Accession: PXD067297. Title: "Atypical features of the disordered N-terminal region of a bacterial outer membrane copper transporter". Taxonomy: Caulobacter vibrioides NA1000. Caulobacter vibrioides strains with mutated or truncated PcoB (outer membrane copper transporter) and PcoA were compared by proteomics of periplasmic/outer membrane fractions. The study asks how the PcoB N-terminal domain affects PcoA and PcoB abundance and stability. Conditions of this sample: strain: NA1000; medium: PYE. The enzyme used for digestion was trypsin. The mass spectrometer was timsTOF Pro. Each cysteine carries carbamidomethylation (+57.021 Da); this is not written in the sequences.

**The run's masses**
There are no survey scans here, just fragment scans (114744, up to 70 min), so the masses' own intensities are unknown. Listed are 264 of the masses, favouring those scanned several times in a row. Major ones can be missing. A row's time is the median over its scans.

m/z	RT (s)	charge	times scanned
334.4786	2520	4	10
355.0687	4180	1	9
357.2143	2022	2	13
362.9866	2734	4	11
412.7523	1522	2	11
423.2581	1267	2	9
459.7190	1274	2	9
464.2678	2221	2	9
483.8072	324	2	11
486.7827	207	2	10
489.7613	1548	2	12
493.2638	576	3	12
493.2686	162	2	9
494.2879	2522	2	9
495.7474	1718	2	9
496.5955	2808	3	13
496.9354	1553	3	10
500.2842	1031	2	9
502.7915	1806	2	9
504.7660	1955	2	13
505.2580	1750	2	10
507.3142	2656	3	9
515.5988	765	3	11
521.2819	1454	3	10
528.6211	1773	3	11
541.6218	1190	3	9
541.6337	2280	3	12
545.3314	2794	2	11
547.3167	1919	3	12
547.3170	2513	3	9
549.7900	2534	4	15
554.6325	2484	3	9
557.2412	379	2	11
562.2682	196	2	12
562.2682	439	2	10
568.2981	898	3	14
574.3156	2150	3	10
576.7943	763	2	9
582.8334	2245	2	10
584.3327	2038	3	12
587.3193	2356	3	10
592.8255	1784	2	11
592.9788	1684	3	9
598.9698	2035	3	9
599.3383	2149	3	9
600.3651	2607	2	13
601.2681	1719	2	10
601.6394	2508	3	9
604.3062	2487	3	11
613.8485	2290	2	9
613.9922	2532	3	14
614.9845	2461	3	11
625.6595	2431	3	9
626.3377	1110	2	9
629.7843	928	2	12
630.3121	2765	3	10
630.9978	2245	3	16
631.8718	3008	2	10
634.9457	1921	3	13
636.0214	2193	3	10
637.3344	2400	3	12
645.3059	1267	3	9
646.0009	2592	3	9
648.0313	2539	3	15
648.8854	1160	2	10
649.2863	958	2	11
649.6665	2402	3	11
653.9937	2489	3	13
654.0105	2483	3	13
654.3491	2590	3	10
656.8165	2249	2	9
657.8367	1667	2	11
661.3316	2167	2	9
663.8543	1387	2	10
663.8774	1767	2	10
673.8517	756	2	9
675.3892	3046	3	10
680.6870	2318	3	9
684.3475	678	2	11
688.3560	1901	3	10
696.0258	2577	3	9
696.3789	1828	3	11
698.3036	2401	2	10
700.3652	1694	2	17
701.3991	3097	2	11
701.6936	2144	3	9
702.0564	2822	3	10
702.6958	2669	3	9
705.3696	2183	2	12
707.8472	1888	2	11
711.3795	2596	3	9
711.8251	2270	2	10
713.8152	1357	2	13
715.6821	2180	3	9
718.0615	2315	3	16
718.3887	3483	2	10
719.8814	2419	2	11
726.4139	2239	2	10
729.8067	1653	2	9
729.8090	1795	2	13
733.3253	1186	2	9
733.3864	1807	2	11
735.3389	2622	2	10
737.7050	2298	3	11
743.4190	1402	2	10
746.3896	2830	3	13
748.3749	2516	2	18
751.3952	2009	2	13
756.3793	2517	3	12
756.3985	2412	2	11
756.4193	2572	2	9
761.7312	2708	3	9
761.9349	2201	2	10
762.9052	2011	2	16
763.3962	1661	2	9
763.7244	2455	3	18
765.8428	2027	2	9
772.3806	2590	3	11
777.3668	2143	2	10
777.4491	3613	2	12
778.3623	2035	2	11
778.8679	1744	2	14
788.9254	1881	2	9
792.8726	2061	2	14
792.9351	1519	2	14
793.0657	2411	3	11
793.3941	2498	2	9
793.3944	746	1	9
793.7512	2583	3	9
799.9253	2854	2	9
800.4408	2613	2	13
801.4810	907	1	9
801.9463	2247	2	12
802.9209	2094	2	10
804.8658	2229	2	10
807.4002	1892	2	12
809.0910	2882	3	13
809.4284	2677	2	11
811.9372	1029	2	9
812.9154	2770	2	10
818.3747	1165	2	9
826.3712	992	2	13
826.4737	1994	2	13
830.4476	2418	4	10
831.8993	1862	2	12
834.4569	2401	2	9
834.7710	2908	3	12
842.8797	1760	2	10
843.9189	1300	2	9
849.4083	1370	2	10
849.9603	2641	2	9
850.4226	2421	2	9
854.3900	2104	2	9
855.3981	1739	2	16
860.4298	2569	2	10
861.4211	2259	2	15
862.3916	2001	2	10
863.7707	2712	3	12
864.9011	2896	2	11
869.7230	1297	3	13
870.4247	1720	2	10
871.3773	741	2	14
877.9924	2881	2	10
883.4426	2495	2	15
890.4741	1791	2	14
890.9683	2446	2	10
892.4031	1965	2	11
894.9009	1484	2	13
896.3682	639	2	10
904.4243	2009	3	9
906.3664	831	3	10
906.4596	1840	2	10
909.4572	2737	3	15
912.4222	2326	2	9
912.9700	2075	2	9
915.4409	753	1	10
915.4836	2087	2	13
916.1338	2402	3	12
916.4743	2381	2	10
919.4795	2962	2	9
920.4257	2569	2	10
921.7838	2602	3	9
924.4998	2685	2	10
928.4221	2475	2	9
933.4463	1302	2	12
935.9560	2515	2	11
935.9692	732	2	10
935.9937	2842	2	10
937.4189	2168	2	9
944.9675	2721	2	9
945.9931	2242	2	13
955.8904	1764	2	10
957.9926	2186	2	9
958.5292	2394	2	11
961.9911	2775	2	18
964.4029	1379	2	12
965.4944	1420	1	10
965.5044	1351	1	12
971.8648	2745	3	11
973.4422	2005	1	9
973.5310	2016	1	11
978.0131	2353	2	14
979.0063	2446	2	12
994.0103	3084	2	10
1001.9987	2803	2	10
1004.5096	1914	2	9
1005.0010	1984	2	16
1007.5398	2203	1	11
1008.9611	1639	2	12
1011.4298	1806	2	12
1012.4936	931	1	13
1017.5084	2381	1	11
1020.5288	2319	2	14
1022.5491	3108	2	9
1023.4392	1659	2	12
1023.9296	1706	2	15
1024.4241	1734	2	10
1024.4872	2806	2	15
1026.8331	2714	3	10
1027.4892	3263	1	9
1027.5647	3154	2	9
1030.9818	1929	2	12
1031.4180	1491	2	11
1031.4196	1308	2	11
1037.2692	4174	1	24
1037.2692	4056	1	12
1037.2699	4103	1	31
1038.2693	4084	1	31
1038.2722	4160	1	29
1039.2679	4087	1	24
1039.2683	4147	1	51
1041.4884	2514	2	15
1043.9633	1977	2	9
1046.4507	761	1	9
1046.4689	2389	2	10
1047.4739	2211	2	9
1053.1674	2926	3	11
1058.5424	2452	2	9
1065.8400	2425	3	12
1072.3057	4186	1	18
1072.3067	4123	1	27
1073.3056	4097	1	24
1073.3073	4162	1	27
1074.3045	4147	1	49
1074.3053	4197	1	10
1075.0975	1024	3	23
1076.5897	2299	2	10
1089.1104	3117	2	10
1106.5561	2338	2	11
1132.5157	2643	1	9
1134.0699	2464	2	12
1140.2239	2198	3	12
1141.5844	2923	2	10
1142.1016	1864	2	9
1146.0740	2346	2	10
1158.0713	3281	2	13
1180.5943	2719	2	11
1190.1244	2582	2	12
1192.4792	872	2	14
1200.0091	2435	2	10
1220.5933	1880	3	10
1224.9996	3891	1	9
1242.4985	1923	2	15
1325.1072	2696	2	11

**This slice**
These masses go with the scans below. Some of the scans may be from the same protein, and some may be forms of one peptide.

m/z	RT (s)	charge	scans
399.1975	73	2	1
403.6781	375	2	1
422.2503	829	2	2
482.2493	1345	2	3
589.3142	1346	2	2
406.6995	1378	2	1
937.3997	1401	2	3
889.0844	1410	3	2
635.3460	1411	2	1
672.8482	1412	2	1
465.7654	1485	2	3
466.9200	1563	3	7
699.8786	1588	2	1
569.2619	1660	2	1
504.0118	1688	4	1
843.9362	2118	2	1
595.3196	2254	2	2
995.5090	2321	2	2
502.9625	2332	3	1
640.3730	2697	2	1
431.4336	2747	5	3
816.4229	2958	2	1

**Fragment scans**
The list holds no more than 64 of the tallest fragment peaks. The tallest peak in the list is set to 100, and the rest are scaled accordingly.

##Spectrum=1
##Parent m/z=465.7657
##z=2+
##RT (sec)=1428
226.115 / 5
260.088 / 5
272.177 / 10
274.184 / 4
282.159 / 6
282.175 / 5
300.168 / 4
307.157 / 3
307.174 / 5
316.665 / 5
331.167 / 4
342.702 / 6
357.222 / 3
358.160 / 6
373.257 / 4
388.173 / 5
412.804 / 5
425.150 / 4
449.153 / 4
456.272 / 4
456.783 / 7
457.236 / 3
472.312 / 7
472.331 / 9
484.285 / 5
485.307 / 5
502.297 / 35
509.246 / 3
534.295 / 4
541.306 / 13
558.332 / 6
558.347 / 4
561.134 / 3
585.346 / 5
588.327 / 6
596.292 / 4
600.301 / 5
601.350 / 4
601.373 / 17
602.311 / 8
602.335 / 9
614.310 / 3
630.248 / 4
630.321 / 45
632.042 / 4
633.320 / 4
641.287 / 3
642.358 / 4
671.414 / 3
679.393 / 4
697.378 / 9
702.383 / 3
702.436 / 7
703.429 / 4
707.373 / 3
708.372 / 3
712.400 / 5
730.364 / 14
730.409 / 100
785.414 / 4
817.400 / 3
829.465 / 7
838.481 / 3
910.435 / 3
Interpretation: TVEVEVVR
Confidence in the match: high
From: Methyltransferase (CCNA_01056, A0A0H3C6D5)
Fragment annotation: 274.184 is y2, 358.160 is internal-EVE, 373.257 is y3, 484.285 is y4-H2O, 502.297 is y4, 601.373 is y5, 712.400 is y6-H2O, 730.409 is y6, 829.465 is y7

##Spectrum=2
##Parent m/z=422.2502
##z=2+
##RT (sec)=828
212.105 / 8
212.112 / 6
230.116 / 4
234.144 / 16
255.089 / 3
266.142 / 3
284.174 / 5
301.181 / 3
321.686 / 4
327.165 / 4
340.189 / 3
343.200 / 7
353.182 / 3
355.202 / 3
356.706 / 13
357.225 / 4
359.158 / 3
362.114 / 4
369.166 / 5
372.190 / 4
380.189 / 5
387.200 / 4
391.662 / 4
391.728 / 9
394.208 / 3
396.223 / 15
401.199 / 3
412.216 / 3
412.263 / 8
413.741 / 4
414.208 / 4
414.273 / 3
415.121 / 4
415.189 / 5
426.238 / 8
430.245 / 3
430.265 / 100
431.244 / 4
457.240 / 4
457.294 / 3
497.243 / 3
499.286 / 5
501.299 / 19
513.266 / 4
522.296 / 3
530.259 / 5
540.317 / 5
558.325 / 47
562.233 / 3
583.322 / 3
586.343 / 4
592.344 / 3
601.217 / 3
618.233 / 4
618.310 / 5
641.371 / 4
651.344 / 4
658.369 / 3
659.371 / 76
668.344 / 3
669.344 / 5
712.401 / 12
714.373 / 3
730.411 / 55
Interpretation: LATGAPVSK
Confidence in the match: high
From: Corrinoid adenosyltransferase (CCNA_00766, A0A0H3C685)
Fragment annotation: 234.144 is y2, 327.165 is internal-TGAP, 343.200 is b4, 356.706 is y8-H2O++, 396.223 is b5-H2O, 413.741 is precursor-NH3++, 430.265 is y4, 501.299 is y5, 540.317 is y6-H2O, 558.325 is y6, 592.344 is b7-H2O, 659.371 is y7, 712.401 is y8-H2O, 730.411 is y8

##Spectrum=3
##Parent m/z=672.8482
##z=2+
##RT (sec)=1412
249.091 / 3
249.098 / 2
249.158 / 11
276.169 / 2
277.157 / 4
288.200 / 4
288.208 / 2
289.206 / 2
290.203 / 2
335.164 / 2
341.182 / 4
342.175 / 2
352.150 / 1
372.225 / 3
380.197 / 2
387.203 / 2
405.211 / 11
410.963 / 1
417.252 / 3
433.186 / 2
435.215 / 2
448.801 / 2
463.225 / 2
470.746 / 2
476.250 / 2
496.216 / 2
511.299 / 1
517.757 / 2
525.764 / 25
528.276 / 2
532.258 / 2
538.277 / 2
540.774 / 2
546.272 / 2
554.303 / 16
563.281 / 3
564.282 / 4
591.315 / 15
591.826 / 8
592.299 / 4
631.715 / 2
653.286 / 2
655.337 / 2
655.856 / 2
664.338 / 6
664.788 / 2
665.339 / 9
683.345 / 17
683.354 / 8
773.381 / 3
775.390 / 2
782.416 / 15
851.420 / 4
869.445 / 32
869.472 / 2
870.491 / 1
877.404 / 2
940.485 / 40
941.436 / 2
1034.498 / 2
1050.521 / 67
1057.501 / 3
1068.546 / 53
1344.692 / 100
Interpretation: YLQASVEHELR
Confidence in the match: high
From: Methyltransferase (CCNA_01056, A0A0H3C6D5)
Fragment annotation: 249.158 is a2, 277.157 is b2, 288.200 is y2, 342.175 is y5++, 387.203 is b3-H2O, 405.211 is b3, 417.252 is y3, 470.746 is y8++, 476.250 is b4, 525.764 is y9-H2O++, 554.303 is y4, 563.281 is b5, 591.315 is y10++, 664.338 is precursor-NH3++, 665.339 is y5-H2O, 683.345 is y5, 773.381 is b7-H2O, 782.416 is y6, 869.445 is y7, 940.485 is y8, 1050.521 is y9-H2O, 1057.501 is b9, 1068.546 is y9, 1344.692 is precursor

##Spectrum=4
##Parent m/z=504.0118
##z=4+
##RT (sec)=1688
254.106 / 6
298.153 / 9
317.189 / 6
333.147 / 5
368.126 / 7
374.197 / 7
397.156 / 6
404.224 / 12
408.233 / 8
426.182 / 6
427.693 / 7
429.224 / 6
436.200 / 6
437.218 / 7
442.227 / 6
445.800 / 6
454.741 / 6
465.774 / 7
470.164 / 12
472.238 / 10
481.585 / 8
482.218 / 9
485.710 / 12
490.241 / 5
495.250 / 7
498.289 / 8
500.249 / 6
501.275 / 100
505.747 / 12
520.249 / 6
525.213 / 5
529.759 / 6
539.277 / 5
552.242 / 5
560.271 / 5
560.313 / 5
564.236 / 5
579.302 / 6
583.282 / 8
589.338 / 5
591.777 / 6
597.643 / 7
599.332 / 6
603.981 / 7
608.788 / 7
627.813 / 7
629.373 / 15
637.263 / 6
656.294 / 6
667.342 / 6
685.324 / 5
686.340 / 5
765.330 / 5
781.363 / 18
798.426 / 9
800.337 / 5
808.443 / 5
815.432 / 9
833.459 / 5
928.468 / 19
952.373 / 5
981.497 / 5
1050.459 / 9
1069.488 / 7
Interpretation: WANDKGQADVLWKPGATR
Confidence in the match: fairly high
From: Corrinoid adenosyltransferase (CCNA_00766, A0A0H3C685)
Fragment annotation: 404.224 is y4, 408.233 is y7++, 427.693 is b8-NH3++, 436.200 is b8++, 470.164 is b4-NH3, 501.275 is y5, 629.373 is y6, 798.426 is y7-NH3

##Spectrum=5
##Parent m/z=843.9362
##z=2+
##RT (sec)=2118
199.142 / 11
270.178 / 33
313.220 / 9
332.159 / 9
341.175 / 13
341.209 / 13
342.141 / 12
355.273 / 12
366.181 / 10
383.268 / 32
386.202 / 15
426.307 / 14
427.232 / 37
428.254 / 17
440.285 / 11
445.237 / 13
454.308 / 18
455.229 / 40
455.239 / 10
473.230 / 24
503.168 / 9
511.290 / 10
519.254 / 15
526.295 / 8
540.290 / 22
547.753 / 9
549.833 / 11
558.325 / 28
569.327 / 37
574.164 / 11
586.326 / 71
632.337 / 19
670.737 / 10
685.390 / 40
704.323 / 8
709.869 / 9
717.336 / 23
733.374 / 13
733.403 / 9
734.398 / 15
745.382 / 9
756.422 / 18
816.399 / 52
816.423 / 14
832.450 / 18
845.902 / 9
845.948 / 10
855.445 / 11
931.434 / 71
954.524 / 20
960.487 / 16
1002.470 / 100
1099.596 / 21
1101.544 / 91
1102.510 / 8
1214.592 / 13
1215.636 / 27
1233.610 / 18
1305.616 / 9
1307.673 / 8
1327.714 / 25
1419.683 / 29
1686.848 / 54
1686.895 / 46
Interpretation: SASGGLLVADVETGEGPK
Confidence in the match: fairly high
From: Acetyltransferase (CCNA_03370, A0A0H3CBE9)
Fragment annotation: 342.141 is b5-H2O, 445.237 is a6, 455.229 is b6-H2O, 473.230 is b6, 558.325 is a7, 586.326 is b7, 685.390 is b8, 717.336 is y7, 756.422 is b9, 816.399 is y8, 931.434 is y9, 1002.470 is y10, 1101.544 is y11, 1327.714 is y13, 1686.848 is precursor
Apparently also in the isolation window: VVALADGTQVTLDGATR, charge 2, m/z 843.95; its peaks: 199.142 is b2, 270.178 is b3, 519.254 is y5, 569.327 is b6, 632.337 is y6, 832.450 is y8, 954.524 is b10, 1233.610 is y12

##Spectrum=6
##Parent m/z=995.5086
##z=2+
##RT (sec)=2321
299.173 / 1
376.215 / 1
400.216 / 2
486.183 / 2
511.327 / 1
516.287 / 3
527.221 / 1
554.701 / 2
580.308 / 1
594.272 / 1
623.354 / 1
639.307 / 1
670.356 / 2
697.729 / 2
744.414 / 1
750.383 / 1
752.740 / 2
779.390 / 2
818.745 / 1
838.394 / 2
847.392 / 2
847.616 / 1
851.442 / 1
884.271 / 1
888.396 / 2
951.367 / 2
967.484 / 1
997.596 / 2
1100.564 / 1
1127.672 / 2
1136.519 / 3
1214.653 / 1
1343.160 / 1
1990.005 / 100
Interpretation: (-17.03)-QTQGQLHALSAELNAAQAR
Confidence in the match: low
From: Methyltransferase (CCNA_01056, A0A0H3C6D5), if the peptide is right
Fragment annotation: 516.287 is y5, 639.307 is b6, 847.392 is b8, 1100.564 is b11-H2O, 1214.653 is y12, 1990.005 is precursor

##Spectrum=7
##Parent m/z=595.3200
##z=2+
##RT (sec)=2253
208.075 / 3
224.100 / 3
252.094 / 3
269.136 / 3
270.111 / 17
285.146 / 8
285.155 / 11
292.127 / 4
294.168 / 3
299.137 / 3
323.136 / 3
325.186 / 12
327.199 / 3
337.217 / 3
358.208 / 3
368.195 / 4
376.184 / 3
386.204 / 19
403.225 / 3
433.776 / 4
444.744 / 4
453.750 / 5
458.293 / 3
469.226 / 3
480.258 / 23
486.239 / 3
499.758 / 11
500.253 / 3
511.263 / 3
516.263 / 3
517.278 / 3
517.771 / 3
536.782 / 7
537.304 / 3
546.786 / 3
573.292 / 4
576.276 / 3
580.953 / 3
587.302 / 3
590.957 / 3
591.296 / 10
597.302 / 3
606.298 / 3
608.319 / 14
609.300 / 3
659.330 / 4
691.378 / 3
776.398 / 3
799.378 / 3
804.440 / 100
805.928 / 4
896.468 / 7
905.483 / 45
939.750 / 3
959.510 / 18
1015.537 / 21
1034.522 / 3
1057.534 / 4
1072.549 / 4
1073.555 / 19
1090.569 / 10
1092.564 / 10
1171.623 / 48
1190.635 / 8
Interpretation: VGQTPVQWFK
Confidence in the match: high
From: Methyltransferase (CCNA_01056, A0A0H3C6D5)
Fragment annotation: 285.155 is b3, 325.186 is internal-PVQ, 358.208 is a4, 368.195 is b4-H2O, 386.204 is b4, 480.258 is y3, 511.263 is internal-PVQW, 517.278 is y8++, 536.782 is y9-H2O++, 591.296 is y4-NH3, 608.319 is y4, 804.440 is y6, 896.468 is b8, 905.483 is y7, 1015.537 is y8-H2O, 1072.549 is y9-H2O, 1090.569 is y9

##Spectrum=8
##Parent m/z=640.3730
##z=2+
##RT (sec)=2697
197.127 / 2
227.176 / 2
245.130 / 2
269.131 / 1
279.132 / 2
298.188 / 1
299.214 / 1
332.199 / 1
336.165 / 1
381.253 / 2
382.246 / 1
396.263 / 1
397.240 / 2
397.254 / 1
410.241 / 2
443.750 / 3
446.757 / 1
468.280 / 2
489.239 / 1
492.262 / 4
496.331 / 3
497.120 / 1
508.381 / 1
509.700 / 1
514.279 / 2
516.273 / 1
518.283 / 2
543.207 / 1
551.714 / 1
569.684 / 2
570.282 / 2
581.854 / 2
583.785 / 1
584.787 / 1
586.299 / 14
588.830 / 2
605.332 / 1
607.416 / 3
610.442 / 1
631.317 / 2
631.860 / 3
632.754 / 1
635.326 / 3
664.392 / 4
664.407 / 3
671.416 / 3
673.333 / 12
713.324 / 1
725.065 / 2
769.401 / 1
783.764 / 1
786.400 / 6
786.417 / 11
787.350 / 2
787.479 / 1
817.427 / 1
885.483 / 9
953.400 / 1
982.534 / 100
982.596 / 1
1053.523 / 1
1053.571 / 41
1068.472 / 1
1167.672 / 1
Interpretation: LLAPVLSPVAHY
Confidence in the match: high
From: Methyltransferase (CCNA_01056, A0A0H3C6D5)
Fragment annotation: 197.127 is internal-PV, 227.176 is b2, 381.253 is internal-LAPV, 489.239 is y4, 518.283 is y10-H2O++, 586.299 is y5, 607.416 is b6, 631.860 is precursor-NH3++, 673.333 is y6, 786.417 is y7, 885.483 is y8, 982.534 is y9, 1053.571 is y10

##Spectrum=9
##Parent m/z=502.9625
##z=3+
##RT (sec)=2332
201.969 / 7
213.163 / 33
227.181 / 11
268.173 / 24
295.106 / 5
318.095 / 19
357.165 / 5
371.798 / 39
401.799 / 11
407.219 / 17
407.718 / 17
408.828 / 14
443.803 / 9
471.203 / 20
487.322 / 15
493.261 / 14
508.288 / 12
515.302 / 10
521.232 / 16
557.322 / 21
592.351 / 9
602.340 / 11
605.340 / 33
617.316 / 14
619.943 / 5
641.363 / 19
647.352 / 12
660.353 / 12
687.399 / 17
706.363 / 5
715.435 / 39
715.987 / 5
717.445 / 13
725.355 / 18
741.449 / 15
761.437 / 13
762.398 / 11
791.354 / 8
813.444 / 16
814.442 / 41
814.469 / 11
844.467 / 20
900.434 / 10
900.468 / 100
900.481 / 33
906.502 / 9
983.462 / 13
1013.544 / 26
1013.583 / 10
Compared with scan 8, this peptide measures about 227.13 Da heavier. Moved by the same mass: scan 8's y5 to 813.444 (y7 here), y6 to 900.468 (y8 here), y7 to 1013.544 (y9 here).
Interpretation: LLAPVLSPVAHYAR
Confidence in the match: fairly high
From: Methyltransferase (CCNA_01056, A0A0H3C6D5)
Fragment annotation: 407.219 is y7++, 407.718 is y7++ iso1, 605.340 is y11++, 617.316 is y5, 813.444 is y7, 900.468 is y8, 1013.544 is y9

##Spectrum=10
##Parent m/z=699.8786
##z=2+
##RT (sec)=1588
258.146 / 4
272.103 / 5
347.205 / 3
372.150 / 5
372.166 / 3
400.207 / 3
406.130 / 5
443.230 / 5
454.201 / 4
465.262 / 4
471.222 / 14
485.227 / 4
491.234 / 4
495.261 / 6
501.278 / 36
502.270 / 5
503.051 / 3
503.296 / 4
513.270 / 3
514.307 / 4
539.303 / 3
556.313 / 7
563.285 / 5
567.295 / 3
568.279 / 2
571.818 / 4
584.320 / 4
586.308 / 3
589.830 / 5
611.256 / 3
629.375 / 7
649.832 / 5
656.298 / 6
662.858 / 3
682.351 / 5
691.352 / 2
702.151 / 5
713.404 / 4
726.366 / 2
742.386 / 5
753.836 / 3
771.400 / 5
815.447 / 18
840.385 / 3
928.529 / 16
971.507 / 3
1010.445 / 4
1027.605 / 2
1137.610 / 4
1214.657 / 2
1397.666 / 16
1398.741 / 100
Interpretation: GQADVLWKPGATR
Confidence in the match: high
From: Corrinoid adenosyltransferase (CCNA_00766, A0A0H3C685)
Fragment annotation: 347.205 is y3, 372.150 is b4, 454.201 is b5-NH3, 471.222 is b5, 501.278 is y5, 514.307 is y9++, 571.818 is y10++, 629.375 is y6, 662.858 is y12-NH3++, 691.352 is precursor-NH3++, 815.447 is y7, 928.529 is y8, 1027.605 is y9, 1398.741 is precursor

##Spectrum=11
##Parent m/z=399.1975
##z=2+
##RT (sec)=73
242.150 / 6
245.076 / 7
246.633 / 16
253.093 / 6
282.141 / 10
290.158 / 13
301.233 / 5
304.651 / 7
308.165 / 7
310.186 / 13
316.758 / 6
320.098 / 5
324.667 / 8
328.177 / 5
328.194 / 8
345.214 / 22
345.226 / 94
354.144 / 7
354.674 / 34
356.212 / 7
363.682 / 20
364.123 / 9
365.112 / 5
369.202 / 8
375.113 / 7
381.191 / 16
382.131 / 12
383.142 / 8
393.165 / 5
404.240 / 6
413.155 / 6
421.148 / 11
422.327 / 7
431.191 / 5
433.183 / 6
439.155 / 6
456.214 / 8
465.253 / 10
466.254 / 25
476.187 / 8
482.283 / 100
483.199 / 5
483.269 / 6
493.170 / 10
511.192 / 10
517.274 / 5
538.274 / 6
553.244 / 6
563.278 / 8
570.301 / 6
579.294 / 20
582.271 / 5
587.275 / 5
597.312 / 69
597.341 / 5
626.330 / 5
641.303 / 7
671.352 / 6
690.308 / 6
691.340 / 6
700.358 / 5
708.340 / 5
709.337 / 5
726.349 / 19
Interpretation: AEDHGIR
Confidence in the match: fairly high
From: Methyltransferase (CCNA_01056, A0A0H3C6D5)
Fragment annotation: 245.076 is internal-ED, 253.093 is internal-DH, 290.158 is y5-H2O++, 328.194 is y3-NH3, 345.226 is y3, 354.674 is y6-H2O++, 363.682 is y6++, 439.155 is internal-EDHG, 465.253 is y4-NH3, 482.283 is y4, 579.294 is y5-H2O, 597.312 is y5, 708.340 is y6-H2O, 709.337 is y6-NH3, 726.349 is y6

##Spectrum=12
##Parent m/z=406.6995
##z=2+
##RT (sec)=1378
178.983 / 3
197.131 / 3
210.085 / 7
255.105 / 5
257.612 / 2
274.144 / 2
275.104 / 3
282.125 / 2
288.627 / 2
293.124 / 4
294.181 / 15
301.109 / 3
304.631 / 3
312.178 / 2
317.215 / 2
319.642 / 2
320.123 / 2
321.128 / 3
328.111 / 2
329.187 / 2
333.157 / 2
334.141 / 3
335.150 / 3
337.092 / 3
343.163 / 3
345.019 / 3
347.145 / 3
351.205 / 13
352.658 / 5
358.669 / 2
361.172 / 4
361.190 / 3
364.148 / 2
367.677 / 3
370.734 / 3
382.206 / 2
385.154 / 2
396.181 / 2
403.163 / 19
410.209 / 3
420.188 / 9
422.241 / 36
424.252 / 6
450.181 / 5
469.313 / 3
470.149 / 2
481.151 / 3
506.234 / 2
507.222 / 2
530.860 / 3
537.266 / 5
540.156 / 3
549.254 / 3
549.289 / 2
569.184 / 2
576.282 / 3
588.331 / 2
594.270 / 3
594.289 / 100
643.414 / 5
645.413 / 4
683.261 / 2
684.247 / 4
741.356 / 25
Interpretation: AFGDAGFK
Confidence in the match: high
From: Methyltransferase (CCNA_01056, A0A0H3C6D5)
Fragment annotation: 294.181 is y2, 320.123 is internal-FGD, 351.205 is y3, 422.241 is y4, 537.266 is y5, 576.282 is y6-H2O, 594.289 is y6, 741.356 is y7

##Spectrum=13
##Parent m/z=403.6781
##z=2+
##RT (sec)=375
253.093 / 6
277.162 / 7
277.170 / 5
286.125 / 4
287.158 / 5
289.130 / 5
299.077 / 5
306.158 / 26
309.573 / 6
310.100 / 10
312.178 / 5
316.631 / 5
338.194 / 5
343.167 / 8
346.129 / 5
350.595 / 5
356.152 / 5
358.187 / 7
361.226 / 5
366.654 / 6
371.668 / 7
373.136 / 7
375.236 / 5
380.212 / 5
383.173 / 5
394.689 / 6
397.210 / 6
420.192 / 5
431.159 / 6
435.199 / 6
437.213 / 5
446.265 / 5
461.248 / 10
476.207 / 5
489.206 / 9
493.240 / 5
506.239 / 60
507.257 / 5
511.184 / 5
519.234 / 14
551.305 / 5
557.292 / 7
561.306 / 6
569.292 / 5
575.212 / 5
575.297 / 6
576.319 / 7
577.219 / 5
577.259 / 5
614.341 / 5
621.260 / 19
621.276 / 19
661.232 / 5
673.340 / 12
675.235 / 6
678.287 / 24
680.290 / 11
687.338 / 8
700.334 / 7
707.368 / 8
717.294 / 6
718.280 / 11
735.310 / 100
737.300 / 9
Interpretation: AGGDAEMR
Confidence in the match: high
From: Methyltransferase (CCNA_01056, A0A0H3C6D5)
Fragment annotation: 289.130 is y2-NH3, 306.158 is y2, 373.136 is internal-GDAE, 435.199 is y3, 489.206 is y4-NH3, 506.239 is y4, 621.260 is y5, 678.287 is y6, 717.294 is y7-H2O, 718.280 is y7-NH3, 735.310 is y7

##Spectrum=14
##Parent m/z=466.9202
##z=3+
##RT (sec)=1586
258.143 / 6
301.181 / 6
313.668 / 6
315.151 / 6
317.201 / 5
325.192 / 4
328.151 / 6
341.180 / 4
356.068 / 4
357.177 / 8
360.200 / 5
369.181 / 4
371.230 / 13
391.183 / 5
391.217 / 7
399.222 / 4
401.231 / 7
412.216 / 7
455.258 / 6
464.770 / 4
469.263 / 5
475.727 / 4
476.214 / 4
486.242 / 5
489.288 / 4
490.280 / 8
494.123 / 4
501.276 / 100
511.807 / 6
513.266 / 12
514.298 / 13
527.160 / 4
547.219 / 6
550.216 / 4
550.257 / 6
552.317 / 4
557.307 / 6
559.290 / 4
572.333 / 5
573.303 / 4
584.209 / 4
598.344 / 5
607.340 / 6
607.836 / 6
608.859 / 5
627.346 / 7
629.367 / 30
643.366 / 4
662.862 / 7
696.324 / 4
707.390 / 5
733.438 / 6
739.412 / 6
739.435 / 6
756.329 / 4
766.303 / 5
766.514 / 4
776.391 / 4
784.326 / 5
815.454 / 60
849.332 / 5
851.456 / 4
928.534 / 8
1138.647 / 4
Same neutral mass as scan 10, in a different charge state and at about the same time. The peaks in common include scan 10's y5, y6, y7, y8 and y9++.
Interpretation: GQADVLWKPGATR
Confidence in the match: high
From: Corrinoid adenosyltransferase (CCNA_00766, A0A0H3C685)
Fragment annotation: 399.222 is y7-H2O++, 464.770 is y8++, 501.276 is y5, 514.298 is y9++, 598.344 is y11-H2O++, 607.340 is y11++, 607.836 is y11++ iso1, 629.367 is y6, 662.862 is y12-NH3++, 815.454 is y7, 928.534 is y8

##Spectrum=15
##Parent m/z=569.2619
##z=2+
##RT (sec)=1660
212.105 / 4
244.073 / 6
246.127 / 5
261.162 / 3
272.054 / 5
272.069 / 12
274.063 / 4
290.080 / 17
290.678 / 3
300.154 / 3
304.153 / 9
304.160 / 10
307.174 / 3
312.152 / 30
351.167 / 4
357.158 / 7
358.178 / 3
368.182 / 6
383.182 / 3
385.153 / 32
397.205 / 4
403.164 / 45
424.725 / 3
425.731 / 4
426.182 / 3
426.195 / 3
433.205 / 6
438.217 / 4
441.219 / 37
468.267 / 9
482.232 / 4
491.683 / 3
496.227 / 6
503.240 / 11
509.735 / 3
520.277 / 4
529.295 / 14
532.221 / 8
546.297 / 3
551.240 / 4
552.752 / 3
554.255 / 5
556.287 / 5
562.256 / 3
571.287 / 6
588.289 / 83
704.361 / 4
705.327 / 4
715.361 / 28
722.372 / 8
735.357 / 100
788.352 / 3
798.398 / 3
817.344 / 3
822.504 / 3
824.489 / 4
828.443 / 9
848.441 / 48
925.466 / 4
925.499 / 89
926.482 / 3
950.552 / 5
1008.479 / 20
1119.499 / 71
Interpretation: ECLFFHER
Confidence in the match: high
From: N-succinylarginine dihydrolase 2 (astB2, Q9A7W1)
Fragment annotation: 261.162 is internal-LF, 272.069 is b2-H2O, 290.080 is b2, 304.160 is y2, 368.182 is y5++, 385.153 is b3-H2O, 403.164 is b3, 424.725 is y6++, 441.219 is y3, 496.227 is y7-NH3++, 532.221 is b4-H2O, 588.289 is y4, 735.357 is y5, 848.441 is y6, 1008.479 is y7

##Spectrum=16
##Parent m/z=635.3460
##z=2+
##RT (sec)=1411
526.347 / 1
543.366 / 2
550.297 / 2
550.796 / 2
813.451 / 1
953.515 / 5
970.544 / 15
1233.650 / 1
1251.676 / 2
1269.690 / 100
Interpretation: GLEPGTGDVLRR
Confidence in the match: fairly high
From: Methyltransferase (CCNA_01056, A0A0H3C6D5)
Fragment annotation: 526.347 is y4-NH3, 543.366 is y4, 550.297 is y10++, 550.796 is y10++ iso1, 953.515 is y9-NH3, 970.544 is y9, 1269.690 is precursor

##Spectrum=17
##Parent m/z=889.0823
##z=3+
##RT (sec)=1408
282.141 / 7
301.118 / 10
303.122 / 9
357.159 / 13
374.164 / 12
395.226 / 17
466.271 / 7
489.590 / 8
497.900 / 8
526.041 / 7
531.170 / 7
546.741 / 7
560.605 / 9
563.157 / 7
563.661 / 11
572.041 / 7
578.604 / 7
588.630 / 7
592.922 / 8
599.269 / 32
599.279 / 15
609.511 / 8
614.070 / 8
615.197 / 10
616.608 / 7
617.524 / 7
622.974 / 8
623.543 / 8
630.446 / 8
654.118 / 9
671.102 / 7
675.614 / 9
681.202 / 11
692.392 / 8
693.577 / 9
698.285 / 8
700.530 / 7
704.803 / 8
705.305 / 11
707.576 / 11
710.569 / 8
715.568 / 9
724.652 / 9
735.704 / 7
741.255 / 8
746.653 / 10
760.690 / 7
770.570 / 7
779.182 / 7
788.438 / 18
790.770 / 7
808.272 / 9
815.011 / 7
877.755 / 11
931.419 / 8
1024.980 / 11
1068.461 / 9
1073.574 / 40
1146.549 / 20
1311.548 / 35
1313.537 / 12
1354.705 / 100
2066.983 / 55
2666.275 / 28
Interpretation: TNSAPQPEGDADQPPSPSTPPAGPPPR
Confidence in the match: fairly high
From: Methyltransferase (CCNA_01056, A0A0H3C6D5)
Fragment annotation: 374.164 is b4, 466.271 is y4, 599.279 is b6, 788.438 is y8, 1024.980 is y21-H2O++, 1068.461 is b11, 1073.574 is y11, 1146.549 is y23++, 1311.548 is b13, 1354.705 is y14, 2066.983 is y21

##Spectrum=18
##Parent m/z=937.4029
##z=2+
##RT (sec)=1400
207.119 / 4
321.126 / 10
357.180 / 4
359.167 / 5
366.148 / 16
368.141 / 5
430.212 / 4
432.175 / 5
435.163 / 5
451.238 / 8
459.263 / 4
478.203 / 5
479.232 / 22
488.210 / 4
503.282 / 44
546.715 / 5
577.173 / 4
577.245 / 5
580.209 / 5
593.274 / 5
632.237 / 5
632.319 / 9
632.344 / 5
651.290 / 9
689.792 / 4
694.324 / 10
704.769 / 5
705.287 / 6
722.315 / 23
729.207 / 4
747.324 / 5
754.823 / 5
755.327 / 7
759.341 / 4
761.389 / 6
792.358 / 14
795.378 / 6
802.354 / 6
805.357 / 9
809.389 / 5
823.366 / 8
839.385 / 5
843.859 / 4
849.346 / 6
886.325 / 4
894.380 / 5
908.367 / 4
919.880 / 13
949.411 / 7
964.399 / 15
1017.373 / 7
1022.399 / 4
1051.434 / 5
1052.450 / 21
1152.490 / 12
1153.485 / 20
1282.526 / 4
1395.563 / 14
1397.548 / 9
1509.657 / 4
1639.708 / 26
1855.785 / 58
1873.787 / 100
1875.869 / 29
Interpretation: AYMINETSGDCEPTSAK
Confidence in the match: high
From: Methyltransferase (CCNA_01056, A0A0H3C6D5)
Fragment annotation: 366.148 is b3, 432.175 is internal-NETS, 451.238 is a4, 479.232 is b4, 503.282 is y5, 593.274 is b5, 632.319 is y6, 694.324 is a6, 705.287 is b6-NH3, 722.315 is b6, 754.823 is y14++, 755.327 is y14++ iso1, 792.358 is y7, 805.357 is b7-H2O, 823.366 is b7, 949.411 is b9-H2O, 964.399 is y9, 1051.434 is y10, 1152.490 is y11, 1395.563 is y13, 1639.708 is y15, 1873.787 is precursor

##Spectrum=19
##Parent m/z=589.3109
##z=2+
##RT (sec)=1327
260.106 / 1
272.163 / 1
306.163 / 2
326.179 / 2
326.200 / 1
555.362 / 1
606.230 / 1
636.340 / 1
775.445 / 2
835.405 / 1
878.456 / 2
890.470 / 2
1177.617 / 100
Interpretation: MRDGYVLAPR
Confidence in the match: fairly high
From: Methyltransferase (CCNA_01056, A0A0H3C6D5)
Fragment annotation: 326.179 is y3-NH3, 555.362 is y5, 606.230 is b5-NH3, 775.445 is y7, 835.405 is b7, 890.470 is y8, 1177.617 is precursor

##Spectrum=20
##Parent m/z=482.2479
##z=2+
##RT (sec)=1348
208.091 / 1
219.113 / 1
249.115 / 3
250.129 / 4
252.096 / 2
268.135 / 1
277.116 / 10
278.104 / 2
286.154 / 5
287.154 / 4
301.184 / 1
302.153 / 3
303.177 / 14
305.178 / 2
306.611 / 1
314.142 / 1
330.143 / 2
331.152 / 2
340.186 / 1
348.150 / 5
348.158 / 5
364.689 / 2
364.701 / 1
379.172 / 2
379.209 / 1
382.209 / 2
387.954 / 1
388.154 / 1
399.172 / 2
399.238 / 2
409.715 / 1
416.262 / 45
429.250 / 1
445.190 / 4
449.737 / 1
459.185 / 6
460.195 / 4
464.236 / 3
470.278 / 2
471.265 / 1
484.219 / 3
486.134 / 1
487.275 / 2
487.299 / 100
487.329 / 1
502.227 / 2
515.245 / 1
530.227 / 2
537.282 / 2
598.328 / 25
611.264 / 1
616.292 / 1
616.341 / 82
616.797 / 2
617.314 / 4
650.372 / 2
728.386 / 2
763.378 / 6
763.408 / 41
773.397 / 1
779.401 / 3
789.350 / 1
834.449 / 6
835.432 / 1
Interpretation: EAFEAIQR
Confidence in the match: high
From: N-succinylarginine dihydrolase 2 (astB2, Q9A7W1)
Fragment annotation: 219.113 is internal-AF, 277.116 is internal-FE, 286.154 is y2-NH3, 303.177 is y2, 330.143 is b3-H2O, 348.158 is b3, 382.209 is y6++, 399.238 is y3-NH3, 416.262 is y3, 459.185 is b4-H2O, 470.278 is y4-NH3, 487.299 is y4, 530.227 is b5-H2O, 598.328 is y5-H2O, 616.341 is y5, 763.408 is y6, 834.449 is y7

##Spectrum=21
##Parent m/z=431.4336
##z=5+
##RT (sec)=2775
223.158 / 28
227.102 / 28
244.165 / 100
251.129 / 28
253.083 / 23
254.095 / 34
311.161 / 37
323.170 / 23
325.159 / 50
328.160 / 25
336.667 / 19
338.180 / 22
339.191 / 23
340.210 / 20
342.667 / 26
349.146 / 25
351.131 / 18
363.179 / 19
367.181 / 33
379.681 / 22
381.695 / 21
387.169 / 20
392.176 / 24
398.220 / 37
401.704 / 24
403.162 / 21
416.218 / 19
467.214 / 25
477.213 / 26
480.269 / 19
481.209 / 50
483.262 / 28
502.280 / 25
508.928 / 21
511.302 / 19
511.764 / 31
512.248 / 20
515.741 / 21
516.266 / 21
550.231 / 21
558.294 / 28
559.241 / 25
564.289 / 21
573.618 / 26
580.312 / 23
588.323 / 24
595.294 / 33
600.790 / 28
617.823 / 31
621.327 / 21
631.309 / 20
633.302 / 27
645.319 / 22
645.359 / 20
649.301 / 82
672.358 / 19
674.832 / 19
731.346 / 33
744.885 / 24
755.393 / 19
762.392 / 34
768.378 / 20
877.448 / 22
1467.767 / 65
Interpretation: no confident match

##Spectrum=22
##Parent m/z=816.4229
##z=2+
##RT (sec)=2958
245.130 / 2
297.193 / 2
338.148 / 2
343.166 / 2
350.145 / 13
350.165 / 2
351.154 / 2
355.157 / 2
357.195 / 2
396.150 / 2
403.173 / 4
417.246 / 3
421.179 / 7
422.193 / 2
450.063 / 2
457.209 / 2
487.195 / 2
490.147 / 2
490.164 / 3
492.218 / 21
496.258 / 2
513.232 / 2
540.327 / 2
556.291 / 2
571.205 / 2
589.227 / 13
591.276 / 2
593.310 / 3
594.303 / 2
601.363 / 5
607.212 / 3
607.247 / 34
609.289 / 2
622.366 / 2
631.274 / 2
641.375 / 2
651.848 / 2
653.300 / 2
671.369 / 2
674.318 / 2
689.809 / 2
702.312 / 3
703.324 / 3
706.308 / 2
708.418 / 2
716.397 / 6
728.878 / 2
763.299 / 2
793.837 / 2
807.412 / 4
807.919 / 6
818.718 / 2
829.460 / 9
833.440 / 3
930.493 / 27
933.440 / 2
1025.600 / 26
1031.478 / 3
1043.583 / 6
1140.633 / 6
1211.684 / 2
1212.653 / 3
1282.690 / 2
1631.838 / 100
Interpretation: (-17.03)-QHTAADPVLDAILER
Confidence in the match: high
From: Corrinoid adenosyltransferase (CCNA_00766, A0A0H3C685)
Fragment annotation: 350.145 is b3, 403.173 is b4-H2O, 417.246 is y3, 421.179 is b4, 492.218 is b5, 589.227 is b6-H2O, 601.363 is y5, 607.247 is b6, 716.397 is y6, 807.412 is precursor-H2O++, 807.919 is precursor-NH3++, 1025.600 is y9, 1031.478 is b10, 1140.633 is y10, 1211.684 is y11, 1282.690 is y12, 1631.838 is precursor
Apparently also in the isolation window: DMADGVIPPDFVIDK, charge 2, m/z 816.40; its peaks: 490.164 is b5, 702.312 is b7, 833.440 is y7, 930.493 is y8, 1043.583 is y9

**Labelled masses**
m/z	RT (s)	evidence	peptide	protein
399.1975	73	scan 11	AEDHGIR	Methyltransferase (A0A0H3C6D5)
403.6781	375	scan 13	AGGDAEMR	Methyltransferase (A0A0H3C6D5)
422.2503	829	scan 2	LATGAPVSK	Corrinoid adenosyltransferase (A0A0H3C685)
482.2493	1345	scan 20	EAFEAIQR	astB2
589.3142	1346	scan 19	MRDGYVLAPR	Methyltransferase (A0A0H3C6D5)
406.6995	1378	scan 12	AFGDAGFK	Methyltransferase (A0A0H3C6D5)
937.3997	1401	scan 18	AYMINETSGDCEPTSAK	Methyltransferase (A0A0H3C6D5)
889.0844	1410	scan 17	TNSAPQPEGDADQPPSPSTPPAGPPPR	Methyltransferase (A0A0H3C6D5)
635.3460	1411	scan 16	GLEPGTGDVLRR	Methyltransferase (A0A0H3C6D5)
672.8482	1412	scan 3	YLQASVEHELR	Methyltransferase (A0A0H3C6D5)
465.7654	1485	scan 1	TVEVEVVR	Methyltransferase (A0A0H3C6D5)
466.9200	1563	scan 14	GQADVLWKPGATR	Corrinoid adenosyltransferase (A0A0H3C685)
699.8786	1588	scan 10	GQADVLWKPGATR	Corrinoid adenosyltransferase (A0A0H3C685)
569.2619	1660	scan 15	ECLFFHER	astB2
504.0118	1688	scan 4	WANDKGQADVLWKPGATR	Corrinoid adenosyltransferase (A0A0H3C685)
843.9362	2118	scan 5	SASGGLLVADVETGEGPK	Acetyltransferase (A0A0H3CBE9)
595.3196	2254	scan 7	VGQTPVQWFK	Methyltransferase (A0A0H3C6D5)
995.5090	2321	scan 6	(-17.03)-QTQGQLHALSAELNAAQAR (uncertain)	Methyltransferase (A0A0H3C6D5), if the peptide is right
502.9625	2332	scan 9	LLAPVLSPVAHYAR	Methyltransferase (A0A0H3C6D5)
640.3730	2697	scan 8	LLAPVLSPVAHY	Methyltransferase (A0A0H3C6D5)
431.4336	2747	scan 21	unlabelled	-
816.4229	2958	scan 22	(-17.03)-QHTAADPVLDAILER	Corrinoid adenosyltransferase (A0A0H3C685)

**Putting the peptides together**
- Scans 1, 3, 7, 8, 9, 11, 12, 13, 16, 17, 18 and 19: 12 peptides of Methyltransferase (CCNA_01056, A0A0H3C6D5). These scans cover residues 16-42, 51-64, 66-76, 134-140, 185-194, 210-221, 316-323, 375-409 and 424-431 of its 435 residues. Scan 6 may belong here too.
- Scans 2, 4, 10, 14 and 22: 4 peptides of Corrinoid adenosyltransferase (CCNA_00766, A0A0H3C685). These scans cover residues 19-27, 50-64 and 175-192 of its 192 residues.
- Scans 15 and 20: 2 peptides of N-succinylarginine dihydrolase 2 (astB2, Q9A7W1). These scans cover residues 216-223 and 256-263 of its 446 residues.